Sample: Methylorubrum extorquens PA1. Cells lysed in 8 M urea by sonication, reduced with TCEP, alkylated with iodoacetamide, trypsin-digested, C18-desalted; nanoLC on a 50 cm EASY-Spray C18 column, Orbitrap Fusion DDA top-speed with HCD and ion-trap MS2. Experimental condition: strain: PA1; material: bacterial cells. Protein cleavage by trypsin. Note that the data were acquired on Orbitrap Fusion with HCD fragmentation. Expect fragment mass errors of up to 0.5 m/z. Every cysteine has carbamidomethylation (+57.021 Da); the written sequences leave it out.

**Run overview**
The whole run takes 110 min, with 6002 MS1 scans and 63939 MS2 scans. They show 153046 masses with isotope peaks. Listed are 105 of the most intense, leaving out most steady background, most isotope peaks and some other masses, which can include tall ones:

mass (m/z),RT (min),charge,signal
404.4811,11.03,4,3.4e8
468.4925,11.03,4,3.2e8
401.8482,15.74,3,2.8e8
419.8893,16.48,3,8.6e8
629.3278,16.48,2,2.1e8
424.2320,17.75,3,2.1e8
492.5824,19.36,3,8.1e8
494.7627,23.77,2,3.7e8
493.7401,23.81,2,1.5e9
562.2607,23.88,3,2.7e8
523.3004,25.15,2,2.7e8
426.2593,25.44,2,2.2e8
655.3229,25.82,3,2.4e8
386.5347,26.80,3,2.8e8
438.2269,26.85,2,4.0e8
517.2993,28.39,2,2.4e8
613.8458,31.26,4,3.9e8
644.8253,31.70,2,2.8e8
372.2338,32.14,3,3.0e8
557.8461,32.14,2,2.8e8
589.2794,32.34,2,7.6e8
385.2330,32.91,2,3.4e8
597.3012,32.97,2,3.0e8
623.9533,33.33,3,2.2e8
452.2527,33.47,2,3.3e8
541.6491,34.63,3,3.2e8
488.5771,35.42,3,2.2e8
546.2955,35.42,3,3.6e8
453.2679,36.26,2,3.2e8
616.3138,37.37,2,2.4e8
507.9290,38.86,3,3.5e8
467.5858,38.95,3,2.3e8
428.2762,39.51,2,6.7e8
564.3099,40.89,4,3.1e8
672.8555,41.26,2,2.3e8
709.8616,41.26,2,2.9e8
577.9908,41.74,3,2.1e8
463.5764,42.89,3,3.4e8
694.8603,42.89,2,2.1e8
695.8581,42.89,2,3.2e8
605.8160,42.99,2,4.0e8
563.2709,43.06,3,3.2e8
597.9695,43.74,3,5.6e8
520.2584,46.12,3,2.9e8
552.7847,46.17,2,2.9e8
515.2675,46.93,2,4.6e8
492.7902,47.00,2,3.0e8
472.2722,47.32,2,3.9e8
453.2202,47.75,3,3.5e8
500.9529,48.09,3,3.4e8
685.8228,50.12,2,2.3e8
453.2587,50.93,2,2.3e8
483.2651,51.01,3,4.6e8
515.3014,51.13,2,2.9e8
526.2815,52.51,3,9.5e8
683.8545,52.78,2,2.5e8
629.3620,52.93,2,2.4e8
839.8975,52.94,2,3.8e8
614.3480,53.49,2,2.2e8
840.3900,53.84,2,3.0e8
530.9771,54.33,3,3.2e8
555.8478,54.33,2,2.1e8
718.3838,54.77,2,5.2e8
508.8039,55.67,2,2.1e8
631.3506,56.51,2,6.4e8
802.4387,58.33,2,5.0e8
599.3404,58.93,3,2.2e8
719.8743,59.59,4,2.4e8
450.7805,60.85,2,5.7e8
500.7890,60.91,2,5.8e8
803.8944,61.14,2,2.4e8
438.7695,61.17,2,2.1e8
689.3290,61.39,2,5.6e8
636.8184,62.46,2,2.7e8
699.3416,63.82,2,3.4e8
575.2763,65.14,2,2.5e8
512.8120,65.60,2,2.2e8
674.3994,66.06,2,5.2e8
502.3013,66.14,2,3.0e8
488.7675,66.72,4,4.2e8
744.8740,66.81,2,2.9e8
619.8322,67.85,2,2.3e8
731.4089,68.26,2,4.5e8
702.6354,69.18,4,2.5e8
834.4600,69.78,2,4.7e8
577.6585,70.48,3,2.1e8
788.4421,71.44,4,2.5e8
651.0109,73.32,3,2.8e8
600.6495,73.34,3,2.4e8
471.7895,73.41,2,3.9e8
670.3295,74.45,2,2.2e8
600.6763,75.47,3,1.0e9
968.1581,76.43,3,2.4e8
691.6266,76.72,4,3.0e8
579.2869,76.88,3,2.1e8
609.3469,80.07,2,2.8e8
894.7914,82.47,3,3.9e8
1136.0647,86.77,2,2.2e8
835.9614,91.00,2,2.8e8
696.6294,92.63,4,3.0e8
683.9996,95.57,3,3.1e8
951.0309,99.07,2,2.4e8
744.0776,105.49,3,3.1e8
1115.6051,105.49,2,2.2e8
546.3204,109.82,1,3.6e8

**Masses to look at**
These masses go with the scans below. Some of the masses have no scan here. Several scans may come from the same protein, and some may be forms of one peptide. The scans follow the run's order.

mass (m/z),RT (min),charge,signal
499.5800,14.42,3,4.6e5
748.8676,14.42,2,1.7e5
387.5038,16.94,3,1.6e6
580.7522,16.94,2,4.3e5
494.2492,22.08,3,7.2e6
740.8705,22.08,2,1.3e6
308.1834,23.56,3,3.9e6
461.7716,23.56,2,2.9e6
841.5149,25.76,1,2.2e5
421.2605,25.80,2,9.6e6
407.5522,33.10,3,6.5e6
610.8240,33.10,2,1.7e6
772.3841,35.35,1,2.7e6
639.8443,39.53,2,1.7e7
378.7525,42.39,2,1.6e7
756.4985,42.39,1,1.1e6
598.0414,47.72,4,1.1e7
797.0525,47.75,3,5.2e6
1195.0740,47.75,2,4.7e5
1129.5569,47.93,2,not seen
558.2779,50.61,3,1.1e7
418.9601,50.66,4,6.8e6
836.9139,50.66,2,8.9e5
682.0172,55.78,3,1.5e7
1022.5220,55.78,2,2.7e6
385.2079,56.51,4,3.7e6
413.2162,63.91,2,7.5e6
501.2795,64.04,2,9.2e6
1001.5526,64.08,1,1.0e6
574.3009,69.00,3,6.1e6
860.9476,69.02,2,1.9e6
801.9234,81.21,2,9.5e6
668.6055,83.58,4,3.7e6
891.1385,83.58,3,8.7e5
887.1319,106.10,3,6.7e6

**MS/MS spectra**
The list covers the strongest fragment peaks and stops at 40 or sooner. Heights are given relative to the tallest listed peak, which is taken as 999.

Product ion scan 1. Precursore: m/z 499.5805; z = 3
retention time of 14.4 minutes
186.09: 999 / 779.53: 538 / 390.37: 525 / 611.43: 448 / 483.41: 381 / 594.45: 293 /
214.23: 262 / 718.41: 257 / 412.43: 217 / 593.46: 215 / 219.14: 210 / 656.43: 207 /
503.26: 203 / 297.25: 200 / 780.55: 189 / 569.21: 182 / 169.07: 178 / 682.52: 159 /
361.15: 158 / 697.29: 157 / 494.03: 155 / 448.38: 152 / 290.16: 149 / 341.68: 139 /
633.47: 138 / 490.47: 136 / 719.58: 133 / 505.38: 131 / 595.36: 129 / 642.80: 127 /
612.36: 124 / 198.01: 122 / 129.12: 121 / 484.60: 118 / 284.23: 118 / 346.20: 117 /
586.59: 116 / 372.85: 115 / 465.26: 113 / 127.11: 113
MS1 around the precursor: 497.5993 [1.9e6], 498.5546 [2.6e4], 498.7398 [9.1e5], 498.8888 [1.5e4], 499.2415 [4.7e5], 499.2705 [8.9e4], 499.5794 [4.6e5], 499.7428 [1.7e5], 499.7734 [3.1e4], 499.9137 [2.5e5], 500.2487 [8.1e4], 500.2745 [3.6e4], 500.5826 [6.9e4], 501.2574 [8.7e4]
Identified fragments:
y2 +HK	284.23
y4 +GA	412.43
y5 +A	483.41
y6 +Q	611.43
y7 +A	682.52
y7++	341.68
y8 +P	779.53
y8++	390.37
y12++	569.21
b2 +NV	214.23
b5 +M[Oxidation]AA	503.26
b7 +TN	718.41
y6-H2O	593.46
a2	186.09
parent-H2O+++	494.03
y5 M+1	484.60
y6 M+1	612.36
b7 M+1	719.58
y8 M+1	780.55
Candidate peptides: {"NVM[Oxidation]AATNPAQAGAHK": "near certain, 99%"}
Protein: Sulfite reductase [NADPH] hemoprotein beta-component (cysI, A9W4X6, Methylorubrum extorquens)

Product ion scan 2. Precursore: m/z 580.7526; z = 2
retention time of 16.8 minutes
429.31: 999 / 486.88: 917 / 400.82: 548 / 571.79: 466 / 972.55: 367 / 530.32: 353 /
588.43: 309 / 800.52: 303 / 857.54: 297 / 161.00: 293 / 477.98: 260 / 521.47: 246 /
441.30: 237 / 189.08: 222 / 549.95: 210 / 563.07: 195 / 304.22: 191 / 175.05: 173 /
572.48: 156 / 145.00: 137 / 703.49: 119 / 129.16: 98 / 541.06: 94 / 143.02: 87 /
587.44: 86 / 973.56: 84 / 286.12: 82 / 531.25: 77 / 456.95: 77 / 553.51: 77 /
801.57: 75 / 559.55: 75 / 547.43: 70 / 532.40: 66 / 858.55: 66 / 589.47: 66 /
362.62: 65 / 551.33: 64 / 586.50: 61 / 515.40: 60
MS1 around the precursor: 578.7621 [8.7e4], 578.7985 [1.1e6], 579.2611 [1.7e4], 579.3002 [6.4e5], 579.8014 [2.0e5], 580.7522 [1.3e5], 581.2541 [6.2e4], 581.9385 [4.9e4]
Identified fragments:
y3 +HER	441.30
y4 +F	588.43
y5 +D	703.49
y6 +P	800.52
y6++	400.82
y7 +G	857.54
y8 +N[Deamidated]	972.55
y8++	486.88
y9++ +S	530.32
b2 +TS	189.08
y8-H2O++	477.98
y9-H2O++	521.47
b3 or y2	304.22
y7++ or b8++	429.31
parent-H2O++	571.79
y4 M+1	589.47
y6 M+1	801.57
y7 M+1	858.55
y8 M+1	973.56
Candidate peptides: {"TSN[Deamidated]GPDFHER": "near certain, 99%"}
Protein: Sulfite reductase [NADPH] hemoprotein beta-component (cysI, A9W4X6, Methylorubrum extorquens)

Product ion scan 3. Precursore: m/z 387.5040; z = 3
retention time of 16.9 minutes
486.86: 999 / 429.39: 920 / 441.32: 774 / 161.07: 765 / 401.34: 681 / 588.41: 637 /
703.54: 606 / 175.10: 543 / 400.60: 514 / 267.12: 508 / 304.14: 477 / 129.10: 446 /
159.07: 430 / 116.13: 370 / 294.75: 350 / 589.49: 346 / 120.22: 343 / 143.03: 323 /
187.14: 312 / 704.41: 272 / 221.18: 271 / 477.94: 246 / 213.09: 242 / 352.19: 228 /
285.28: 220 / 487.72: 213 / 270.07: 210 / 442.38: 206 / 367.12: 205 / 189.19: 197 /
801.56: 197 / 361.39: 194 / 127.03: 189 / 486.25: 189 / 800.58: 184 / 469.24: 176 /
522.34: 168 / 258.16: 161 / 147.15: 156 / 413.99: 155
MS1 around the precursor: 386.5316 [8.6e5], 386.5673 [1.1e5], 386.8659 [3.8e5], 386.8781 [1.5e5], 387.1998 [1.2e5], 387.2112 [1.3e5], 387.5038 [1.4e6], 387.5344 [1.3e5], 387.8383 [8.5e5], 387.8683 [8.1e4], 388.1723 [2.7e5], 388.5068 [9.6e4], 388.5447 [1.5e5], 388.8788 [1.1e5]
The same neutral mass as scan 2, at another charge and at about the same time. Recurring here: scan 2's b2, y3, y4, y5, y6, y6++ and y8++.
Identified fragments:
y1 +R	175.10
y3 +HE	441.32
y4 +F	588.41
y4++	294.75
y5 +D	703.54
y6 +P	800.58
y6++	400.60
y8++ +N[Deamidated]G	486.86
b2 +TS	189.19
y8-H2O++	477.94
a2	161.07
y2 or b3	304.14
y7++ or b8++	429.39
immonium F	120.22
y3 M+1	442.38
y5 M+1	704.41
Candidate peptides: {"TSN[Deamidated]GPDFHER": "very likely, 95%"}
Protein: Sulfite reductase [NADPH] hemoprotein beta-component (cysI, A9W4X6, Methylorubrum extorquens)

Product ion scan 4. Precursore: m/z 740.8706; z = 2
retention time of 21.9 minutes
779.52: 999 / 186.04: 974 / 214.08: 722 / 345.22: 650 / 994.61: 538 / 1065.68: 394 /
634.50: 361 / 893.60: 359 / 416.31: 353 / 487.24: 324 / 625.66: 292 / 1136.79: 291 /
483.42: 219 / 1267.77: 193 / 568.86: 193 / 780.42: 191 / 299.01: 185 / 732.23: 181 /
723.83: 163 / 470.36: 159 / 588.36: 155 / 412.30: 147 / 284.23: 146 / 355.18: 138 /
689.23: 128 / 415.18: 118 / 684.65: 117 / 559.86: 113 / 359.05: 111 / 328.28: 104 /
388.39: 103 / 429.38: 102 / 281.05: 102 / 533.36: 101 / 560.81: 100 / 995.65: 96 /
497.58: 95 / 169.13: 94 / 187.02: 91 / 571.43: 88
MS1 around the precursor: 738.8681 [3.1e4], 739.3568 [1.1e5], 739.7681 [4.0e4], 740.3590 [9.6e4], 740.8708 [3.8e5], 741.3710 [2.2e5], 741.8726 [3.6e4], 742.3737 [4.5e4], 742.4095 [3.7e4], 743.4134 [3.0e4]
Against scan 1, this peptide measures about 15.99 Da lighter. The peaks in common include scan 1's b2, y2, y4, y5, y8 and y12++. Moved by the same mass: scan 1's b5 to 487.24.
Identified fragments:
y2 +HK	284.23
y3 +A	355.18
y4 +G	412.30
y5 +A	483.42
y8 +PAQ	779.52
y9 +N	893.60
y10 +T	994.61
y11 +A	1065.68
y11++	533.36
y12 +A	1136.79
y12++	568.86
y13 +M	1267.77
y13++	634.50
b2 +NV	214.08
b3 +M	345.22
b4 +A	416.31
b5 +A	487.24
b6 +T	588.36
y12-H2O++	559.86
b3-NH3	328.28
b5-NH3	470.36
b6-NH3	571.43
a2	186.04
a4	388.39
parent-H2O++	732.23
y8 M+1	780.42
y10 M+1	995.65
Candidate peptides: {"NVMAATNPAQAGAHK": "near certain, 99%"}
Protein: Sulfite reductase [NADPH] hemoprotein beta-component (cysI, A9W4X6, Methylorubrum extorquens)

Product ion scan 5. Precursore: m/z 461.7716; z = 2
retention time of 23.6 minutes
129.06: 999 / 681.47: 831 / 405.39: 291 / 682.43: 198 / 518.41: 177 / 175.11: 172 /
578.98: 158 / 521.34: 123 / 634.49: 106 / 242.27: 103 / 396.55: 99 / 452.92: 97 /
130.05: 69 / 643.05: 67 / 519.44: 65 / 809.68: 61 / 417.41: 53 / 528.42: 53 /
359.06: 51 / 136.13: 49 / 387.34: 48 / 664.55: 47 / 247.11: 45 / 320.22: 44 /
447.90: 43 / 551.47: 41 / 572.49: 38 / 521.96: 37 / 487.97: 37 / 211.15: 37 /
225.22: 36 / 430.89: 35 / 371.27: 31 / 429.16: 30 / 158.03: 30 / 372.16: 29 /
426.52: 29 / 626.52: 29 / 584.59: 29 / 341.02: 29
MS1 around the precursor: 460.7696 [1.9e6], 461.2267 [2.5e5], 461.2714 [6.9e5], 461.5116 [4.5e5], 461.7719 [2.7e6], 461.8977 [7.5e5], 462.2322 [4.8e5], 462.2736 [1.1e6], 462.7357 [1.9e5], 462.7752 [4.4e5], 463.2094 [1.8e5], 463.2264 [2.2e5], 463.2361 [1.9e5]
Identified fragments:
y1 +R	175.11
y3 +IE	417.41
y4 +T	518.41
y5 +Y	681.47
y6 +K	809.68
b2 +LK	242.27
b3 +Y	405.39
y6-H2O++	396.55
b2-NH3	225.22
b3-H2O	387.34
parent-H2O++	452.92
immonium Y	136.13
y4 M+1	519.44
y5 M+1	682.43
Candidate peptides: {"LKYTIER": "near certain, 99%"}
Protein: Sulfite reductase [NADPH] hemoprotein beta-component (cysI, A9W4X6, Methylorubrum extorquens)

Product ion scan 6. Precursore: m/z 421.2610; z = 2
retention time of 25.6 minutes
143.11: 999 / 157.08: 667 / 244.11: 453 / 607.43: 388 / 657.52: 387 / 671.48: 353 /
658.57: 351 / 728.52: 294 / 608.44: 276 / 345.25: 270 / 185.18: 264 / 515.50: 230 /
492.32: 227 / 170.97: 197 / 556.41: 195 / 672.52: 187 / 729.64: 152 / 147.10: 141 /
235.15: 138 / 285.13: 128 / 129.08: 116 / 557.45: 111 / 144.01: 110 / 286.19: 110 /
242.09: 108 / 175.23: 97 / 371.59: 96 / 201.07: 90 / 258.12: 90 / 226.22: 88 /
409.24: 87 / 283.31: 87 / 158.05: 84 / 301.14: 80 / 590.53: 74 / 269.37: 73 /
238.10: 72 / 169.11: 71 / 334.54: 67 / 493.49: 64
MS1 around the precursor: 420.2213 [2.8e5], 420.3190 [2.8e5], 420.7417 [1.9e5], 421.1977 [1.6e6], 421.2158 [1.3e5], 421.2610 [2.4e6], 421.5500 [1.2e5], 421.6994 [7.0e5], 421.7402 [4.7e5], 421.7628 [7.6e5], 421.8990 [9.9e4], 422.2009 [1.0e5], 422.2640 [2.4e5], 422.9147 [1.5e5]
Identified fragments:
y1 +K	147.10
y2 +P	244.11
y3 +T	345.25
y7	657.52
y8 +A	728.52
b2 +IA	185.18
b3 +G	242.09
y1-H2O	129.08
y2-H2O	226.22
a2	157.08
y8 M+1	729.64
Candidate peptides: {"IAGGVVTPK": "near certain, 99%"}
Protein: Sulfite reductase [NADPH] hemoprotein beta-component (cysI, A9W4X6, Methylorubrum extorquens)

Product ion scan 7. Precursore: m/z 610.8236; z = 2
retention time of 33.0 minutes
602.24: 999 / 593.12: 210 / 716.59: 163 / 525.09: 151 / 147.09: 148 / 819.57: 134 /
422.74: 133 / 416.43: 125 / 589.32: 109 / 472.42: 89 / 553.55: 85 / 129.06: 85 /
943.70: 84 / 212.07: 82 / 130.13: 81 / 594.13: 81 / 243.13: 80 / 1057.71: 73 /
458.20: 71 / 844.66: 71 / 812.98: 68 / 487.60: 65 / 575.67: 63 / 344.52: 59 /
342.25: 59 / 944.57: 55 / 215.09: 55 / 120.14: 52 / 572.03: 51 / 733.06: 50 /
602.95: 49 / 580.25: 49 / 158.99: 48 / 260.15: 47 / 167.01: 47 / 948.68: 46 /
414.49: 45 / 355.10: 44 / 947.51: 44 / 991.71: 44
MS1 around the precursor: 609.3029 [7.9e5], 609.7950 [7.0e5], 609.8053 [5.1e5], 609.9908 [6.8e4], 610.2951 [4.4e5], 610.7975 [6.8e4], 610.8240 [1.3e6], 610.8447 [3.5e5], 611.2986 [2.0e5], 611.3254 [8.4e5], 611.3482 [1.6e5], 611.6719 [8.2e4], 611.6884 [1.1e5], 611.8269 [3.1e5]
Identified fragments:
y1 +K	147.09
y4 +GVI	416.43
y5 +H	553.55
y6 +Y	716.59
y7 +Q	844.66
y8 +F	991.71
b8-H2O	943.70
b8-H2O++	472.42
b9-NH3	1057.71
y7++ or b7-H2O++	422.74
parent-H2O++	602.24
immonium F	120.14
Candidate peptides: {"QTFQYHGVIK": "near certain, 99%"}
Protein: Sulfite reductase [NADPH] hemoprotein beta-component (cysI, A9W4X6, Methylorubrum extorquens)

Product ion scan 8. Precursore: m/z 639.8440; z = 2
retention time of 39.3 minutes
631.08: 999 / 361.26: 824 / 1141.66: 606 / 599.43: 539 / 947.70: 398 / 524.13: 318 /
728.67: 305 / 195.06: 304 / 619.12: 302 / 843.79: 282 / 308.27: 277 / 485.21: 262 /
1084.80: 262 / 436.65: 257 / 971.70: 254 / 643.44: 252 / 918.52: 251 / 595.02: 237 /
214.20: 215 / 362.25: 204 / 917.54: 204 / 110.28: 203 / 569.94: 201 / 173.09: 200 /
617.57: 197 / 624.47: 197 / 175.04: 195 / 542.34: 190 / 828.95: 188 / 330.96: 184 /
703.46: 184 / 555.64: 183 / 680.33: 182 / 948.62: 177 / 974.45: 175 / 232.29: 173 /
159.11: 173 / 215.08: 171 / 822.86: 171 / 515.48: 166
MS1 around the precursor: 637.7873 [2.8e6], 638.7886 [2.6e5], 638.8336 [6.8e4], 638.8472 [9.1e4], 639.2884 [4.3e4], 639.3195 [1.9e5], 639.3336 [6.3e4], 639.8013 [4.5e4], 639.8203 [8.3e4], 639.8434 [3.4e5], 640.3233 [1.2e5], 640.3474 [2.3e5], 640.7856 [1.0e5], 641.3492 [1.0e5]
Identified fragments:
y1 +R	175.04
y5	599.43
y6 +E	728.67
y7 +D	843.79
y8 +Q	971.70
y9 +L	1084.80
y10 +G	1141.66
b2 +HG	195.06
b3 +L	308.27
b6 +QDE	680.33
parent-H2O++	631.08
Candidate peptides: {"HGLQDEPITIR": "near certain, 99%"}
Protein: Sulfite reductase [NADPH] hemoprotein beta-component (cysI, A9W4X6, Methylorubrum extorquens)

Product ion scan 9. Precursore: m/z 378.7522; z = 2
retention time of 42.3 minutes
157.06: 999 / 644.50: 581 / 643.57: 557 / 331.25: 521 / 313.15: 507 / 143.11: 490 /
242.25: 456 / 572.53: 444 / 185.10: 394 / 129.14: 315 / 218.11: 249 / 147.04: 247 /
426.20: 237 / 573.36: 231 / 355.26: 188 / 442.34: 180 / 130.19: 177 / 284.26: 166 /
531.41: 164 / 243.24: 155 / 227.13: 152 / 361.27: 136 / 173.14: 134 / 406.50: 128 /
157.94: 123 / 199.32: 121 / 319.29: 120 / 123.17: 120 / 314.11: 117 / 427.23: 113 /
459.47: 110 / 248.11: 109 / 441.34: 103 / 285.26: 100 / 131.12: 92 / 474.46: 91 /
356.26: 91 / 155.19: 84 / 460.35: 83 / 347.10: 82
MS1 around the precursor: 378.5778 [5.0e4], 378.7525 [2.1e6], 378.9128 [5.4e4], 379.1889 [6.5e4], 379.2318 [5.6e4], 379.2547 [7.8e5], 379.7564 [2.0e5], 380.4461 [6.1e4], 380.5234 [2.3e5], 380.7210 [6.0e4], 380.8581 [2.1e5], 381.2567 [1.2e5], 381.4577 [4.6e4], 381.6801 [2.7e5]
Identified fragments:
y1 +K	147.04
y2 +A	218.11
y3 +L	331.25
y5 +LQ	572.53
y6 +A	643.57
b2 +IA	185.10
b4 +LQ	426.20
y1-H2O	129.14
y3-H2O	313.15
a2	157.06
Candidate peptides: {"IALQLAK": "very likely, 95%"}
Protein: Sulfite reductase [NADPH] hemoprotein beta-component (cysI, A9W4X6, Methylorubrum extorquens)

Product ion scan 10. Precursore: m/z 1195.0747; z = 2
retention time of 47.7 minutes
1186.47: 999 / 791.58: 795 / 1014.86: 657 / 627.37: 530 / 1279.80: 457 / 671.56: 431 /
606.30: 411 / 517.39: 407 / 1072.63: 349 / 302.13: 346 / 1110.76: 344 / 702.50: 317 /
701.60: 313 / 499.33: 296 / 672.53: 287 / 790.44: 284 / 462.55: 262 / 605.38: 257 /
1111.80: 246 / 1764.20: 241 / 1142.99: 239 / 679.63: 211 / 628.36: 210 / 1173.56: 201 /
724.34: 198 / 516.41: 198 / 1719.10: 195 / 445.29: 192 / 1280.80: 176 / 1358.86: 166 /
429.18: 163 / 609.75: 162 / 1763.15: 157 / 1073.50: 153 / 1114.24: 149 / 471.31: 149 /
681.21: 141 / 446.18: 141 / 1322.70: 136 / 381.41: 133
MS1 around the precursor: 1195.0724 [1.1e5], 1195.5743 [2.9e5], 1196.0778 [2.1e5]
Identified fragments:
y7	671.56
y12	1110.76
y14 +PD	1322.70
y18	1763.15
y20++ +HK	1014.86
b4	499.33
b5 +K	627.37
b6 +P	724.34
b11	1279.80
b16	1719.10
a4	471.31
parent-H2O++	1186.47
b5 M+1	628.36
y12 M+1	1111.80
b11 M+1	1280.80
Candidate peptides: {"MDDHKPIETPDGPAVDTPGIGAR": "very likely, 90%"}
Protein: Sulfite reductase [NADPH] hemoprotein beta-component (cysI, A9W4X6, Methylorubrum extorquens)

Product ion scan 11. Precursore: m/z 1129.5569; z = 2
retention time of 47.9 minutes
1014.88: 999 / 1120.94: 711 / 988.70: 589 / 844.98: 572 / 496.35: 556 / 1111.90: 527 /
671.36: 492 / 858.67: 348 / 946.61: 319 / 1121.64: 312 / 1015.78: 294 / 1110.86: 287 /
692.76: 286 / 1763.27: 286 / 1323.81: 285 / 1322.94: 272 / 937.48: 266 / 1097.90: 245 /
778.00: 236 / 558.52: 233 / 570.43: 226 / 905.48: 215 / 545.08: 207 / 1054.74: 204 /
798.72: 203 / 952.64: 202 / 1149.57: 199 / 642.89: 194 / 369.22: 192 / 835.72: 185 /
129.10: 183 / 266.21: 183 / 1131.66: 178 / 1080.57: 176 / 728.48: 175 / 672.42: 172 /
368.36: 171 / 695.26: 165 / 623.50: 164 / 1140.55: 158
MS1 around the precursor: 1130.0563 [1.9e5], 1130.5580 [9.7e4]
Against scan 10, the neutral mass is about 131.04 Da lighter. Shared peaks include scan 10's y7, y12, y14, y18 and y20++. Moved by the same mass: scan 10's b4 to 368.36 (b3 here), b5 to 496.35 (b4 here).
Identified fragments:
y6	570.43
y7 +T	671.36
y12	1110.86
y14 +PD	1322.94
y18	1763.27
y20++ +HK	1014.88
b3 +DDH	368.36
b4 +K	496.35
b7 +PIE	835.72
b16++	844.98
b10-NH3	1131.66
parent-H2O++	1120.94
y7 M+1	672.42
Candidate peptides: {"DDHKPIETPDGPAVDTPGIGAR": "very likely, 90%"}
Protein: Sulfite reductase [NADPH] hemoprotein beta-component (cysI, A9W4X6, Methylorubrum extorquens)

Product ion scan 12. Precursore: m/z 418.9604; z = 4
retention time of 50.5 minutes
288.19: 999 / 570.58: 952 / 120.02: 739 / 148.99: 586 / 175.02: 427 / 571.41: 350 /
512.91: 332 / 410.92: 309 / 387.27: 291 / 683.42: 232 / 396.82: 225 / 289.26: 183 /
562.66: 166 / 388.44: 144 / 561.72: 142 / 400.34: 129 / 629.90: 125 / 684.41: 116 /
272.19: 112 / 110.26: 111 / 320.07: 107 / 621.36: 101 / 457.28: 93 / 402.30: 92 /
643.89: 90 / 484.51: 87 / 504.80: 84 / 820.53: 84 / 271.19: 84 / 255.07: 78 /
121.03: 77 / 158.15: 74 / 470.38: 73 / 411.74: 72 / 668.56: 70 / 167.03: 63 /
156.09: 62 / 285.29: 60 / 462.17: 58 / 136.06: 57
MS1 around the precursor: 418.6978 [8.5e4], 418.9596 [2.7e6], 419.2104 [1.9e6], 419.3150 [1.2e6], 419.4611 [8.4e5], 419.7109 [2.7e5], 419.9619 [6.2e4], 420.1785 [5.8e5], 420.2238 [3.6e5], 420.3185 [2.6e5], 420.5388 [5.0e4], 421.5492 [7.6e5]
Identified fragments:
y1 +R	175.02
y2 +I	288.19
y3 +V	387.27
b2 +DR	272.19
b3 +Q	400.34
b6 +PGE	683.42
b7 +H	820.53
b7++	410.92
b8++ +F	484.51
b9++ +G	512.91
b10++ +D	570.58
b11++ +F	643.89
y1-NH3	158.15
y2-NH3	271.19
b2-NH3	255.07
b10-NH3++ or b10-H2O++	561.72
immonium H	110.26
immonium F	120.02
b6 M+1	684.41
Candidate peptides: {"DRQPGEHFGDFVIR": "near certain, 99%"}
Protein: Sulfite reductase [NADPH] hemoprotein beta-component (cysI, A9W4X6, Methylorubrum extorquens)

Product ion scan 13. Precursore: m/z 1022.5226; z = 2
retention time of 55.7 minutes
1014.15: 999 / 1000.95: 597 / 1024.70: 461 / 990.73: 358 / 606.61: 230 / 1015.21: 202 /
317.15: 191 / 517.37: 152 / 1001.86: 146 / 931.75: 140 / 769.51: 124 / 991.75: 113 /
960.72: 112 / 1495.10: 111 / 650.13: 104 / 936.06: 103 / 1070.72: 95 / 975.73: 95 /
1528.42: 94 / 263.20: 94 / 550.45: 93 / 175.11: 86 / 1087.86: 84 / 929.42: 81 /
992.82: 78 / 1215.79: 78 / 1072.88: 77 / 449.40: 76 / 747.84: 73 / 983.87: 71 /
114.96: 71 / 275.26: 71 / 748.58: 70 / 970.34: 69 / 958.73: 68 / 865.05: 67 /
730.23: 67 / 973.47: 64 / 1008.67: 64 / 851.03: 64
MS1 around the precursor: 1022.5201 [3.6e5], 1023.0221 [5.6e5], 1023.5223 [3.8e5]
Identified fragments:
y1 +R	175.11
y3 +AA	317.15
y5 +AE	517.37
y10	1070.72
y14	1495.10
b3 +RYE	449.40
b4 +T	550.45
b9	1087.86
Candidate peptides: {"RYETPPTELPITEAEAAR": "very likely, 90%"}
Protein: Sulfite reductase [NADPH] hemoprotein beta-component (cysI, A9W4X6, Methylorubrum extorquens)

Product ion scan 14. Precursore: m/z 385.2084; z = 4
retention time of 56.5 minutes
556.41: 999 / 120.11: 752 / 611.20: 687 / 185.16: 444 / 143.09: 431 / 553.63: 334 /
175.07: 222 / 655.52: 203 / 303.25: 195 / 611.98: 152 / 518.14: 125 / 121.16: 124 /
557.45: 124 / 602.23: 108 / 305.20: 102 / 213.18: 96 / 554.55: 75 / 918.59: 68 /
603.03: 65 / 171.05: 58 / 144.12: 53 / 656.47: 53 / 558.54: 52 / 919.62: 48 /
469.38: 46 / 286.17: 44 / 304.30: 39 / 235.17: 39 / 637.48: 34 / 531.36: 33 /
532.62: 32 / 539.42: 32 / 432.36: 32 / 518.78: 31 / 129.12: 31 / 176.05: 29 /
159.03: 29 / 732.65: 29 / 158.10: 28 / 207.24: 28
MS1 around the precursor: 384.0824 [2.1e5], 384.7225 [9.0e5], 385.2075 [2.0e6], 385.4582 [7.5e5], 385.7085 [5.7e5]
Identified fragments:
y1 +R	175.07
y2 +K	303.25
y3 +E	432.36
y4 +V	531.36
y8++	518.14
y10++ +DA	611.20
y1-NH3	158.10
y2-NH3	286.17
y9++ or b10++	553.63
y10-H2O++ or y10-NH3++	602.23
immonium F	120.11
Candidate peptides: {"FGLDAFRAEVEKR": "near certain, 99%"}
Protein: Sulfite reductase [NADPH] hemoprotein beta-component (cysI, A9W4X6, Methylorubrum extorquens)

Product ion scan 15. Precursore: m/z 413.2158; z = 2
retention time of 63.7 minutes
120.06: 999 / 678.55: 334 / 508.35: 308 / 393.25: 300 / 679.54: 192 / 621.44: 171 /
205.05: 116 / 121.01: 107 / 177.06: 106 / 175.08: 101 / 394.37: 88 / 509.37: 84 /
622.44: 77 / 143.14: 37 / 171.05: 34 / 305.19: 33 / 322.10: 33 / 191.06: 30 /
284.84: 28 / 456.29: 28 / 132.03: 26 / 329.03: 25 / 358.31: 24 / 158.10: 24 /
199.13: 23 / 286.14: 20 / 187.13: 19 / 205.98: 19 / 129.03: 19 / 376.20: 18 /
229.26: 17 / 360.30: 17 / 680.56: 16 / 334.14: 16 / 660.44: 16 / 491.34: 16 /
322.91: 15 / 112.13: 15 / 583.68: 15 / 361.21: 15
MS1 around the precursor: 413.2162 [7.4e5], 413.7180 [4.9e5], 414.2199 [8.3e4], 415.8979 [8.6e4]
Identified fragments:
y1 +R	175.08
y2 +F	322.10
y3 +A	393.25
y4 +D	508.35
y5 +L	621.44
y6 +G	678.55
b2 +FG	205.05
y1-NH3	158.10
y2-NH3	305.19
a2	177.06
y3 M+1	394.37
y4 M+1	509.37
y5 M+1	622.44
y6 M+1	679.54
Candidate peptides: {"FGLDAFR": "near certain, 99%"}
Protein: Sulfite reductase [NADPH] hemoprotein beta-component (cysI, A9W4X6, Methylorubrum extorquens)

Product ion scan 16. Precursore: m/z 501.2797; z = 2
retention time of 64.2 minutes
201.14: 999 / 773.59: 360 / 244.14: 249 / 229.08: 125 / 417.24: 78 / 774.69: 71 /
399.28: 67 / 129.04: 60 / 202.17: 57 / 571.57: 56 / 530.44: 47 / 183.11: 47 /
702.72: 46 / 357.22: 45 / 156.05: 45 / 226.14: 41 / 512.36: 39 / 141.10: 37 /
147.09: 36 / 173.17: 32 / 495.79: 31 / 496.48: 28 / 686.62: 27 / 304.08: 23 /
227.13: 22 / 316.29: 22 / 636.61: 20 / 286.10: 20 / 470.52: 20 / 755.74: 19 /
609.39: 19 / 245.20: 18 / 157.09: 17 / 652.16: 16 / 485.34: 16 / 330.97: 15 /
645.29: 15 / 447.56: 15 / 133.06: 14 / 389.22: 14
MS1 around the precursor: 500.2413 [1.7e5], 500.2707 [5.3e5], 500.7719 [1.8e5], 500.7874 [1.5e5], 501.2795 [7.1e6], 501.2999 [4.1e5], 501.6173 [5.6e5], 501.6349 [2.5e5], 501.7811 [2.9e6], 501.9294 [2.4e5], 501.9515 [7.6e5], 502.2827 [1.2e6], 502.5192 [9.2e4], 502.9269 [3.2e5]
Identified fragments:
y1 +K	147.09
y2 +P	244.14
y3 +L	357.22
y7	773.59
b2 +DI	229.08
b6	645.29
y1-H2O	129.04
y2-H2O	226.14
a2	201.14
y7 M+1	774.69
Candidate peptides: {"DISDTLLPK": "near certain, 99%"}
Protein: Sulfite reductase [NADPH] hemoprotein beta-component (cysI, A9W4X6, Methylorubrum extorquens)

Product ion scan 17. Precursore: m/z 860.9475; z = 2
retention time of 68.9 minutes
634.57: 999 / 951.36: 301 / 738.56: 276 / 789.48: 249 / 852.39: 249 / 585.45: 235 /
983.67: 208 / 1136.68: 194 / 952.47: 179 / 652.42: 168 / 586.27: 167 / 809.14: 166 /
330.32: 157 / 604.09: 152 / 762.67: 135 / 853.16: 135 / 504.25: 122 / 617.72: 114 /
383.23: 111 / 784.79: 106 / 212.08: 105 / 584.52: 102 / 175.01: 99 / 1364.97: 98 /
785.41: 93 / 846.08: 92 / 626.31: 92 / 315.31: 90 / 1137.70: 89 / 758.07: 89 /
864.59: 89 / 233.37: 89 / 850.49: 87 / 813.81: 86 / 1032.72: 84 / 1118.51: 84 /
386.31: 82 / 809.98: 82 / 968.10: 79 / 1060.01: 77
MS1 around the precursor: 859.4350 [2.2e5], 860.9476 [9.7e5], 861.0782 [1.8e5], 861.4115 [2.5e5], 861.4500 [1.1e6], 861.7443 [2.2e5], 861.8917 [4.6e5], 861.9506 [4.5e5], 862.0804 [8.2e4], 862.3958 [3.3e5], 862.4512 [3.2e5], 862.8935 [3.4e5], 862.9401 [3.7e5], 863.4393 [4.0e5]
Identified fragments:
y1 +R	175.01
y6	738.56
y10	1136.68
y12 +ID	1364.97
b5	585.45
b9	983.67
b8-H2O	850.49
parent-H2O++	852.39
y10 M+1	1137.70
Candidate peptides: {"RAEIDALVDEYGLTR": "near certain, 99%"}
Protein: Sulfite reductase [NADPH] hemoprotein beta-component (cysI, A9W4X6, Methylorubrum extorquens)

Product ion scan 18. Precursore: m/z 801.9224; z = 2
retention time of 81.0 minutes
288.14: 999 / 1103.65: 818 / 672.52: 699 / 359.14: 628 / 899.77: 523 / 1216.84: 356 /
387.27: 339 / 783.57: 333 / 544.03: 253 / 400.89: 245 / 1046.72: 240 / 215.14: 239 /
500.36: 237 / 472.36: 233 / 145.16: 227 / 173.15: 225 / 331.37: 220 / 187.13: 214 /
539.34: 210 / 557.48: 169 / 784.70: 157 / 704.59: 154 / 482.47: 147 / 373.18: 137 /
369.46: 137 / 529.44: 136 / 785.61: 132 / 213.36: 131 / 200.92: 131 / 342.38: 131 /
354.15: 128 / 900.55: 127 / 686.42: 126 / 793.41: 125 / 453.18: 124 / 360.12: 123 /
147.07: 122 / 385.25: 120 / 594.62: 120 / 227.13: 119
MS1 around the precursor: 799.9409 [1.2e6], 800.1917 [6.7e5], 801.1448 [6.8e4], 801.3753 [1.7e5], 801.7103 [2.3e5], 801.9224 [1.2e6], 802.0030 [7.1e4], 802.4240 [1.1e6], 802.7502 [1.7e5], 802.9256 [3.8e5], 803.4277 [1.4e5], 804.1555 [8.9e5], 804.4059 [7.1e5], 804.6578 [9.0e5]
Identified fragments:
y1 +K	147.07
y3 +AL	331.37
y6 +PED	672.52
y7++ +Q	400.89
y8 +V	899.77
y9 +F	1046.72
y10 +G	1103.65
y11 +L	1216.84
b2 +TA	173.15
b3 +D	288.14
b4 +V	387.27
b5 +L	500.36
b6 +G	557.48
b7 +F	704.59
y7-NH3	783.57
b4-H2O	369.46
b5-H2O	482.47
b6-H2O	539.34
b7-H2O	686.42
a2	145.16
a5	472.36
a6	529.44
y7-NH3 M+1	784.70
Candidate peptides: {"TADVLGFVQPEDALK": "near certain, 99%"}
Protein: Sulfite reductase [NADPH] hemoprotein beta-component (cysI, A9W4X6, Methylorubrum extorquens)

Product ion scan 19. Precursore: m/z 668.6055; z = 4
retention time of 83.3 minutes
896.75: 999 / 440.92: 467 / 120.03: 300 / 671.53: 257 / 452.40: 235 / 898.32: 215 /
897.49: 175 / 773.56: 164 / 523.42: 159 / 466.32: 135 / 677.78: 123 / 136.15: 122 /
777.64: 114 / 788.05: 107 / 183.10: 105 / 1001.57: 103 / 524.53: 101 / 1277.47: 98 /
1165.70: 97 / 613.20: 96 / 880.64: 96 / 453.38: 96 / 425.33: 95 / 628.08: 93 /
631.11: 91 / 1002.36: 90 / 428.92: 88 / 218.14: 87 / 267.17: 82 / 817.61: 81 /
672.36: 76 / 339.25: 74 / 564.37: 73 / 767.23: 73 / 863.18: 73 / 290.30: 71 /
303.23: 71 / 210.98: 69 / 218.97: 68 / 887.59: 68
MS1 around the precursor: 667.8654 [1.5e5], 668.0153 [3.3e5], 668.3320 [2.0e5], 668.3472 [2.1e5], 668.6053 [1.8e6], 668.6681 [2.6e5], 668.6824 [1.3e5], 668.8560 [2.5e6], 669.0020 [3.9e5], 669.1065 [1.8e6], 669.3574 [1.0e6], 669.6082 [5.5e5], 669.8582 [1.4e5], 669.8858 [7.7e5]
Identified fragments:
y2 +AK	218.14
y4 +AY	452.40
y5 +A	523.42
y8 +PLF	880.64
y8++	440.92
y17++	898.32
b5++	339.25
b16++	896.75
b18++ +PL	1001.57
b14-H2O++	773.56
b16-H2O++	887.59
immonium F	120.03
immonium Y	136.15
y4 M+1	453.38
Candidate peptides: {"LYREDVTASEIKGTLDPLFAAYAK": "very likely, 90%"}
Protein: Sulfite reductase [NADPH] hemoprotein beta-component (cysI, A9W4X6, Methylorubrum extorquens)

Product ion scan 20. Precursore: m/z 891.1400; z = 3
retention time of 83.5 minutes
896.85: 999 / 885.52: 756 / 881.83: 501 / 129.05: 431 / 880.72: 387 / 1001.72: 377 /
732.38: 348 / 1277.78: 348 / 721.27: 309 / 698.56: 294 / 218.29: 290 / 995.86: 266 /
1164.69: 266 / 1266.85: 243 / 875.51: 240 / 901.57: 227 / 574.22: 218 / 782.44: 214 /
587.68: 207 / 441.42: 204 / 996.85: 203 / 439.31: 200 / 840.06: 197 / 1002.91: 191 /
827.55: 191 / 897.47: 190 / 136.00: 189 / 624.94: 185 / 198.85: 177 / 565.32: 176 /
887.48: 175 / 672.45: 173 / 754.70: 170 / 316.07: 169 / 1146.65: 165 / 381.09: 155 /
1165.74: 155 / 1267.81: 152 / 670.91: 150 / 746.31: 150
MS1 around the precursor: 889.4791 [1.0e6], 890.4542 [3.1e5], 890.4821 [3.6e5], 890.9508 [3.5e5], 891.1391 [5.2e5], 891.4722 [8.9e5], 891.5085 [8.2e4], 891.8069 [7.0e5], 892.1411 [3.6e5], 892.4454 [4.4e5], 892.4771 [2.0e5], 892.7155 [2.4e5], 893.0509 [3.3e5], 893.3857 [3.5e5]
The same neutral mass as scan 19, in a different charge state and at about the same time. The peaks in common include scan 19's b16++, b18++, y2 and y8.
Identified fragments:
y2 +AK	218.29
y8	880.72
y12	1266.85
y14++ +IK	754.70
b7++	439.31
b10 +ASE	1164.69
b11 +I	1277.78
b14++ +KGT	782.44
b16++ +LD	896.85
b18++ +PL	1001.72
parent-H2O+++	885.52
b10 M+1	1165.74
y12 M+1	1267.81
Candidate peptides: {"LYREDVTASEIKGTLDPLFAAYAK": "very likely, 90%"}
Protein: Sulfite reductase [NADPH] hemoprotein beta-component (cysI, A9W4X6, Methylorubrum extorquens)

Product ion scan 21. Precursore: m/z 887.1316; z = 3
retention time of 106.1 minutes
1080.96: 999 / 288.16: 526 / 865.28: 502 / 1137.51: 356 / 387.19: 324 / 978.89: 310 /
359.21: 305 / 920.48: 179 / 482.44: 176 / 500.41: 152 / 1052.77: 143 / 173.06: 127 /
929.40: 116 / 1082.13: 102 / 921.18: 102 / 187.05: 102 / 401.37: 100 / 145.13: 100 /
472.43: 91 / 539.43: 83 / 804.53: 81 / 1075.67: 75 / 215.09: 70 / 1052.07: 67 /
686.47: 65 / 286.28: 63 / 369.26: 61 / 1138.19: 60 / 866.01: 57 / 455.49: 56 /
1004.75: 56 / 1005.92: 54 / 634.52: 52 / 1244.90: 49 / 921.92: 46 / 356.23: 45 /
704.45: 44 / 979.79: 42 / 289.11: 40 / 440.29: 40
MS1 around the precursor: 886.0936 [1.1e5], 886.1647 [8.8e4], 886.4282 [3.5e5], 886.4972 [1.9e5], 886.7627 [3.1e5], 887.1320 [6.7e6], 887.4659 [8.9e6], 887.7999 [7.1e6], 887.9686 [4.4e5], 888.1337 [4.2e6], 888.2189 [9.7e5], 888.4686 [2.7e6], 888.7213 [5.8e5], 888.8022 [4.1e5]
Compared with scan 18, this peptide measures about 1056.54 Da heavier. The peaks in common include scan 18's b2, b3, b4, b5 and b7. Shifted by that mass, divided by the ion's charge: scan 18's y7++ to 929.40 (y17++ here).
Identified fragments:
y5	634.52
y7 +AV	804.53
y10 +AAE	1075.67
y16++	865.28
y17++ +Q	929.40
y18++ +V	978.89
y19++ +F	1052.07
y20++ +G	1080.96
y21++ +L	1137.51
b2 +TA	173.06
b3 +D	288.16
b4 +V	387.19
b5 +L	500.41
b7 +GF	704.45
y2-NH3	286.28
b4-H2O	369.26
b5-H2O	482.44
b6-H2O	539.43
b7-H2O	686.47
a2	145.13
a4	359.21
a5	472.43
Candidate peptides: {"TADVLGFVQPEDALKAAEAVMTVQR": "near certain, 99%"}
Protein: Sulfite reductase [NADPH] hemoprotein beta-component (cysI, A9W4X6, Methylorubrum extorquens)

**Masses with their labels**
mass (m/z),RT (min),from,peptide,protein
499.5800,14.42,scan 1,NVM[Oxidation]AATNPAQAGAHK,cysI
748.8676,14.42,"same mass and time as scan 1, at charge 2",NVM[Oxidation]AATNPAQAGAHK,cysI
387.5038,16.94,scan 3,TSN[Deamidated]GPDFHER,cysI
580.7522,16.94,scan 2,TSN[Deamidated]GPDFHER,cysI
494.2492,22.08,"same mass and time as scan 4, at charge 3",NVMAATNPAQAGAHK,cysI
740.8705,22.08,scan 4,NVMAATNPAQAGAHK,cysI
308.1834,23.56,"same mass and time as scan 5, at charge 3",LKYTIER,cysI
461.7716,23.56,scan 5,LKYTIER,cysI
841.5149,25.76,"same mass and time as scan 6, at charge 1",IAGGVVTPK,cysI
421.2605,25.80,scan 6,IAGGVVTPK,cysI
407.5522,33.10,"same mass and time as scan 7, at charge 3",QTFQYHGVIK,cysI
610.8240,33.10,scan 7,QTFQYHGVIK,cysI
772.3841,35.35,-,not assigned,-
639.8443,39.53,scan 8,HGLQDEPITIR,cysI
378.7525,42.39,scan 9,IALQLAK,cysI
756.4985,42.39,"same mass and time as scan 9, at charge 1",IALQLAK,cysI
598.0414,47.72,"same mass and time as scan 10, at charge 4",MDDHKPIETPDGPAVDTPGIGAR,cysI
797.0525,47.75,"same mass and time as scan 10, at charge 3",MDDHKPIETPDGPAVDTPGIGAR,cysI
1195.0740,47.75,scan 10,MDDHKPIETPDGPAVDTPGIGAR,cysI
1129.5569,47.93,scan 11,DDHKPIETPDGPAVDTPGIGAR,cysI
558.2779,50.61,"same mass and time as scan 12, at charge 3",DRQPGEHFGDFVIR,cysI
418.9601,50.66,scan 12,DRQPGEHFGDFVIR,cysI
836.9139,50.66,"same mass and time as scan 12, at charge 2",DRQPGEHFGDFVIR,cysI
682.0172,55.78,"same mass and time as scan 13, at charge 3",RYETPPTELPITEAEAAR,cysI
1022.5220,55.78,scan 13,RYETPPTELPITEAEAAR,cysI
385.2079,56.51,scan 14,FGLDAFRAEVEKR,cysI
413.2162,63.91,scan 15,FGLDAFR,cysI
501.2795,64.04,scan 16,DISDTLLPK,cysI
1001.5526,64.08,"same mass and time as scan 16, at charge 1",DISDTLLPK,cysI
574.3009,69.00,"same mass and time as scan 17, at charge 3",RAEIDALVDEYGLTR,cysI
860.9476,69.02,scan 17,RAEIDALVDEYGLTR,cysI
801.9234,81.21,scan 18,TADVLGFVQPEDALK,cysI
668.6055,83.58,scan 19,LYREDVTASEIKGTLDPLFAAYAK,cysI
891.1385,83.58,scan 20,LYREDVTASEIKGTLDPLFAAYAK,cysI
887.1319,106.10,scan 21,TADVLGFVQPEDALKAAEAVMTVQR,cysI

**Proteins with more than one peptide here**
- Scans 1, 2, 3, 4, 5, 6, 7, 8, 9, 10, 11, 12, 13, 14, 15, 16, 17, 18, 19, 20 and 21: 18 peptides of Sulfite reductase [NADPH] hemoprotein beta-component (cysI, A9W4X6, Methylorubrum extorquens). These scans cover residues 1-41, 116-124, 147-156, 183-213, 304-328, 341-360, 443-457, 500-510, 552-589 and 596-605 of its 612 residues.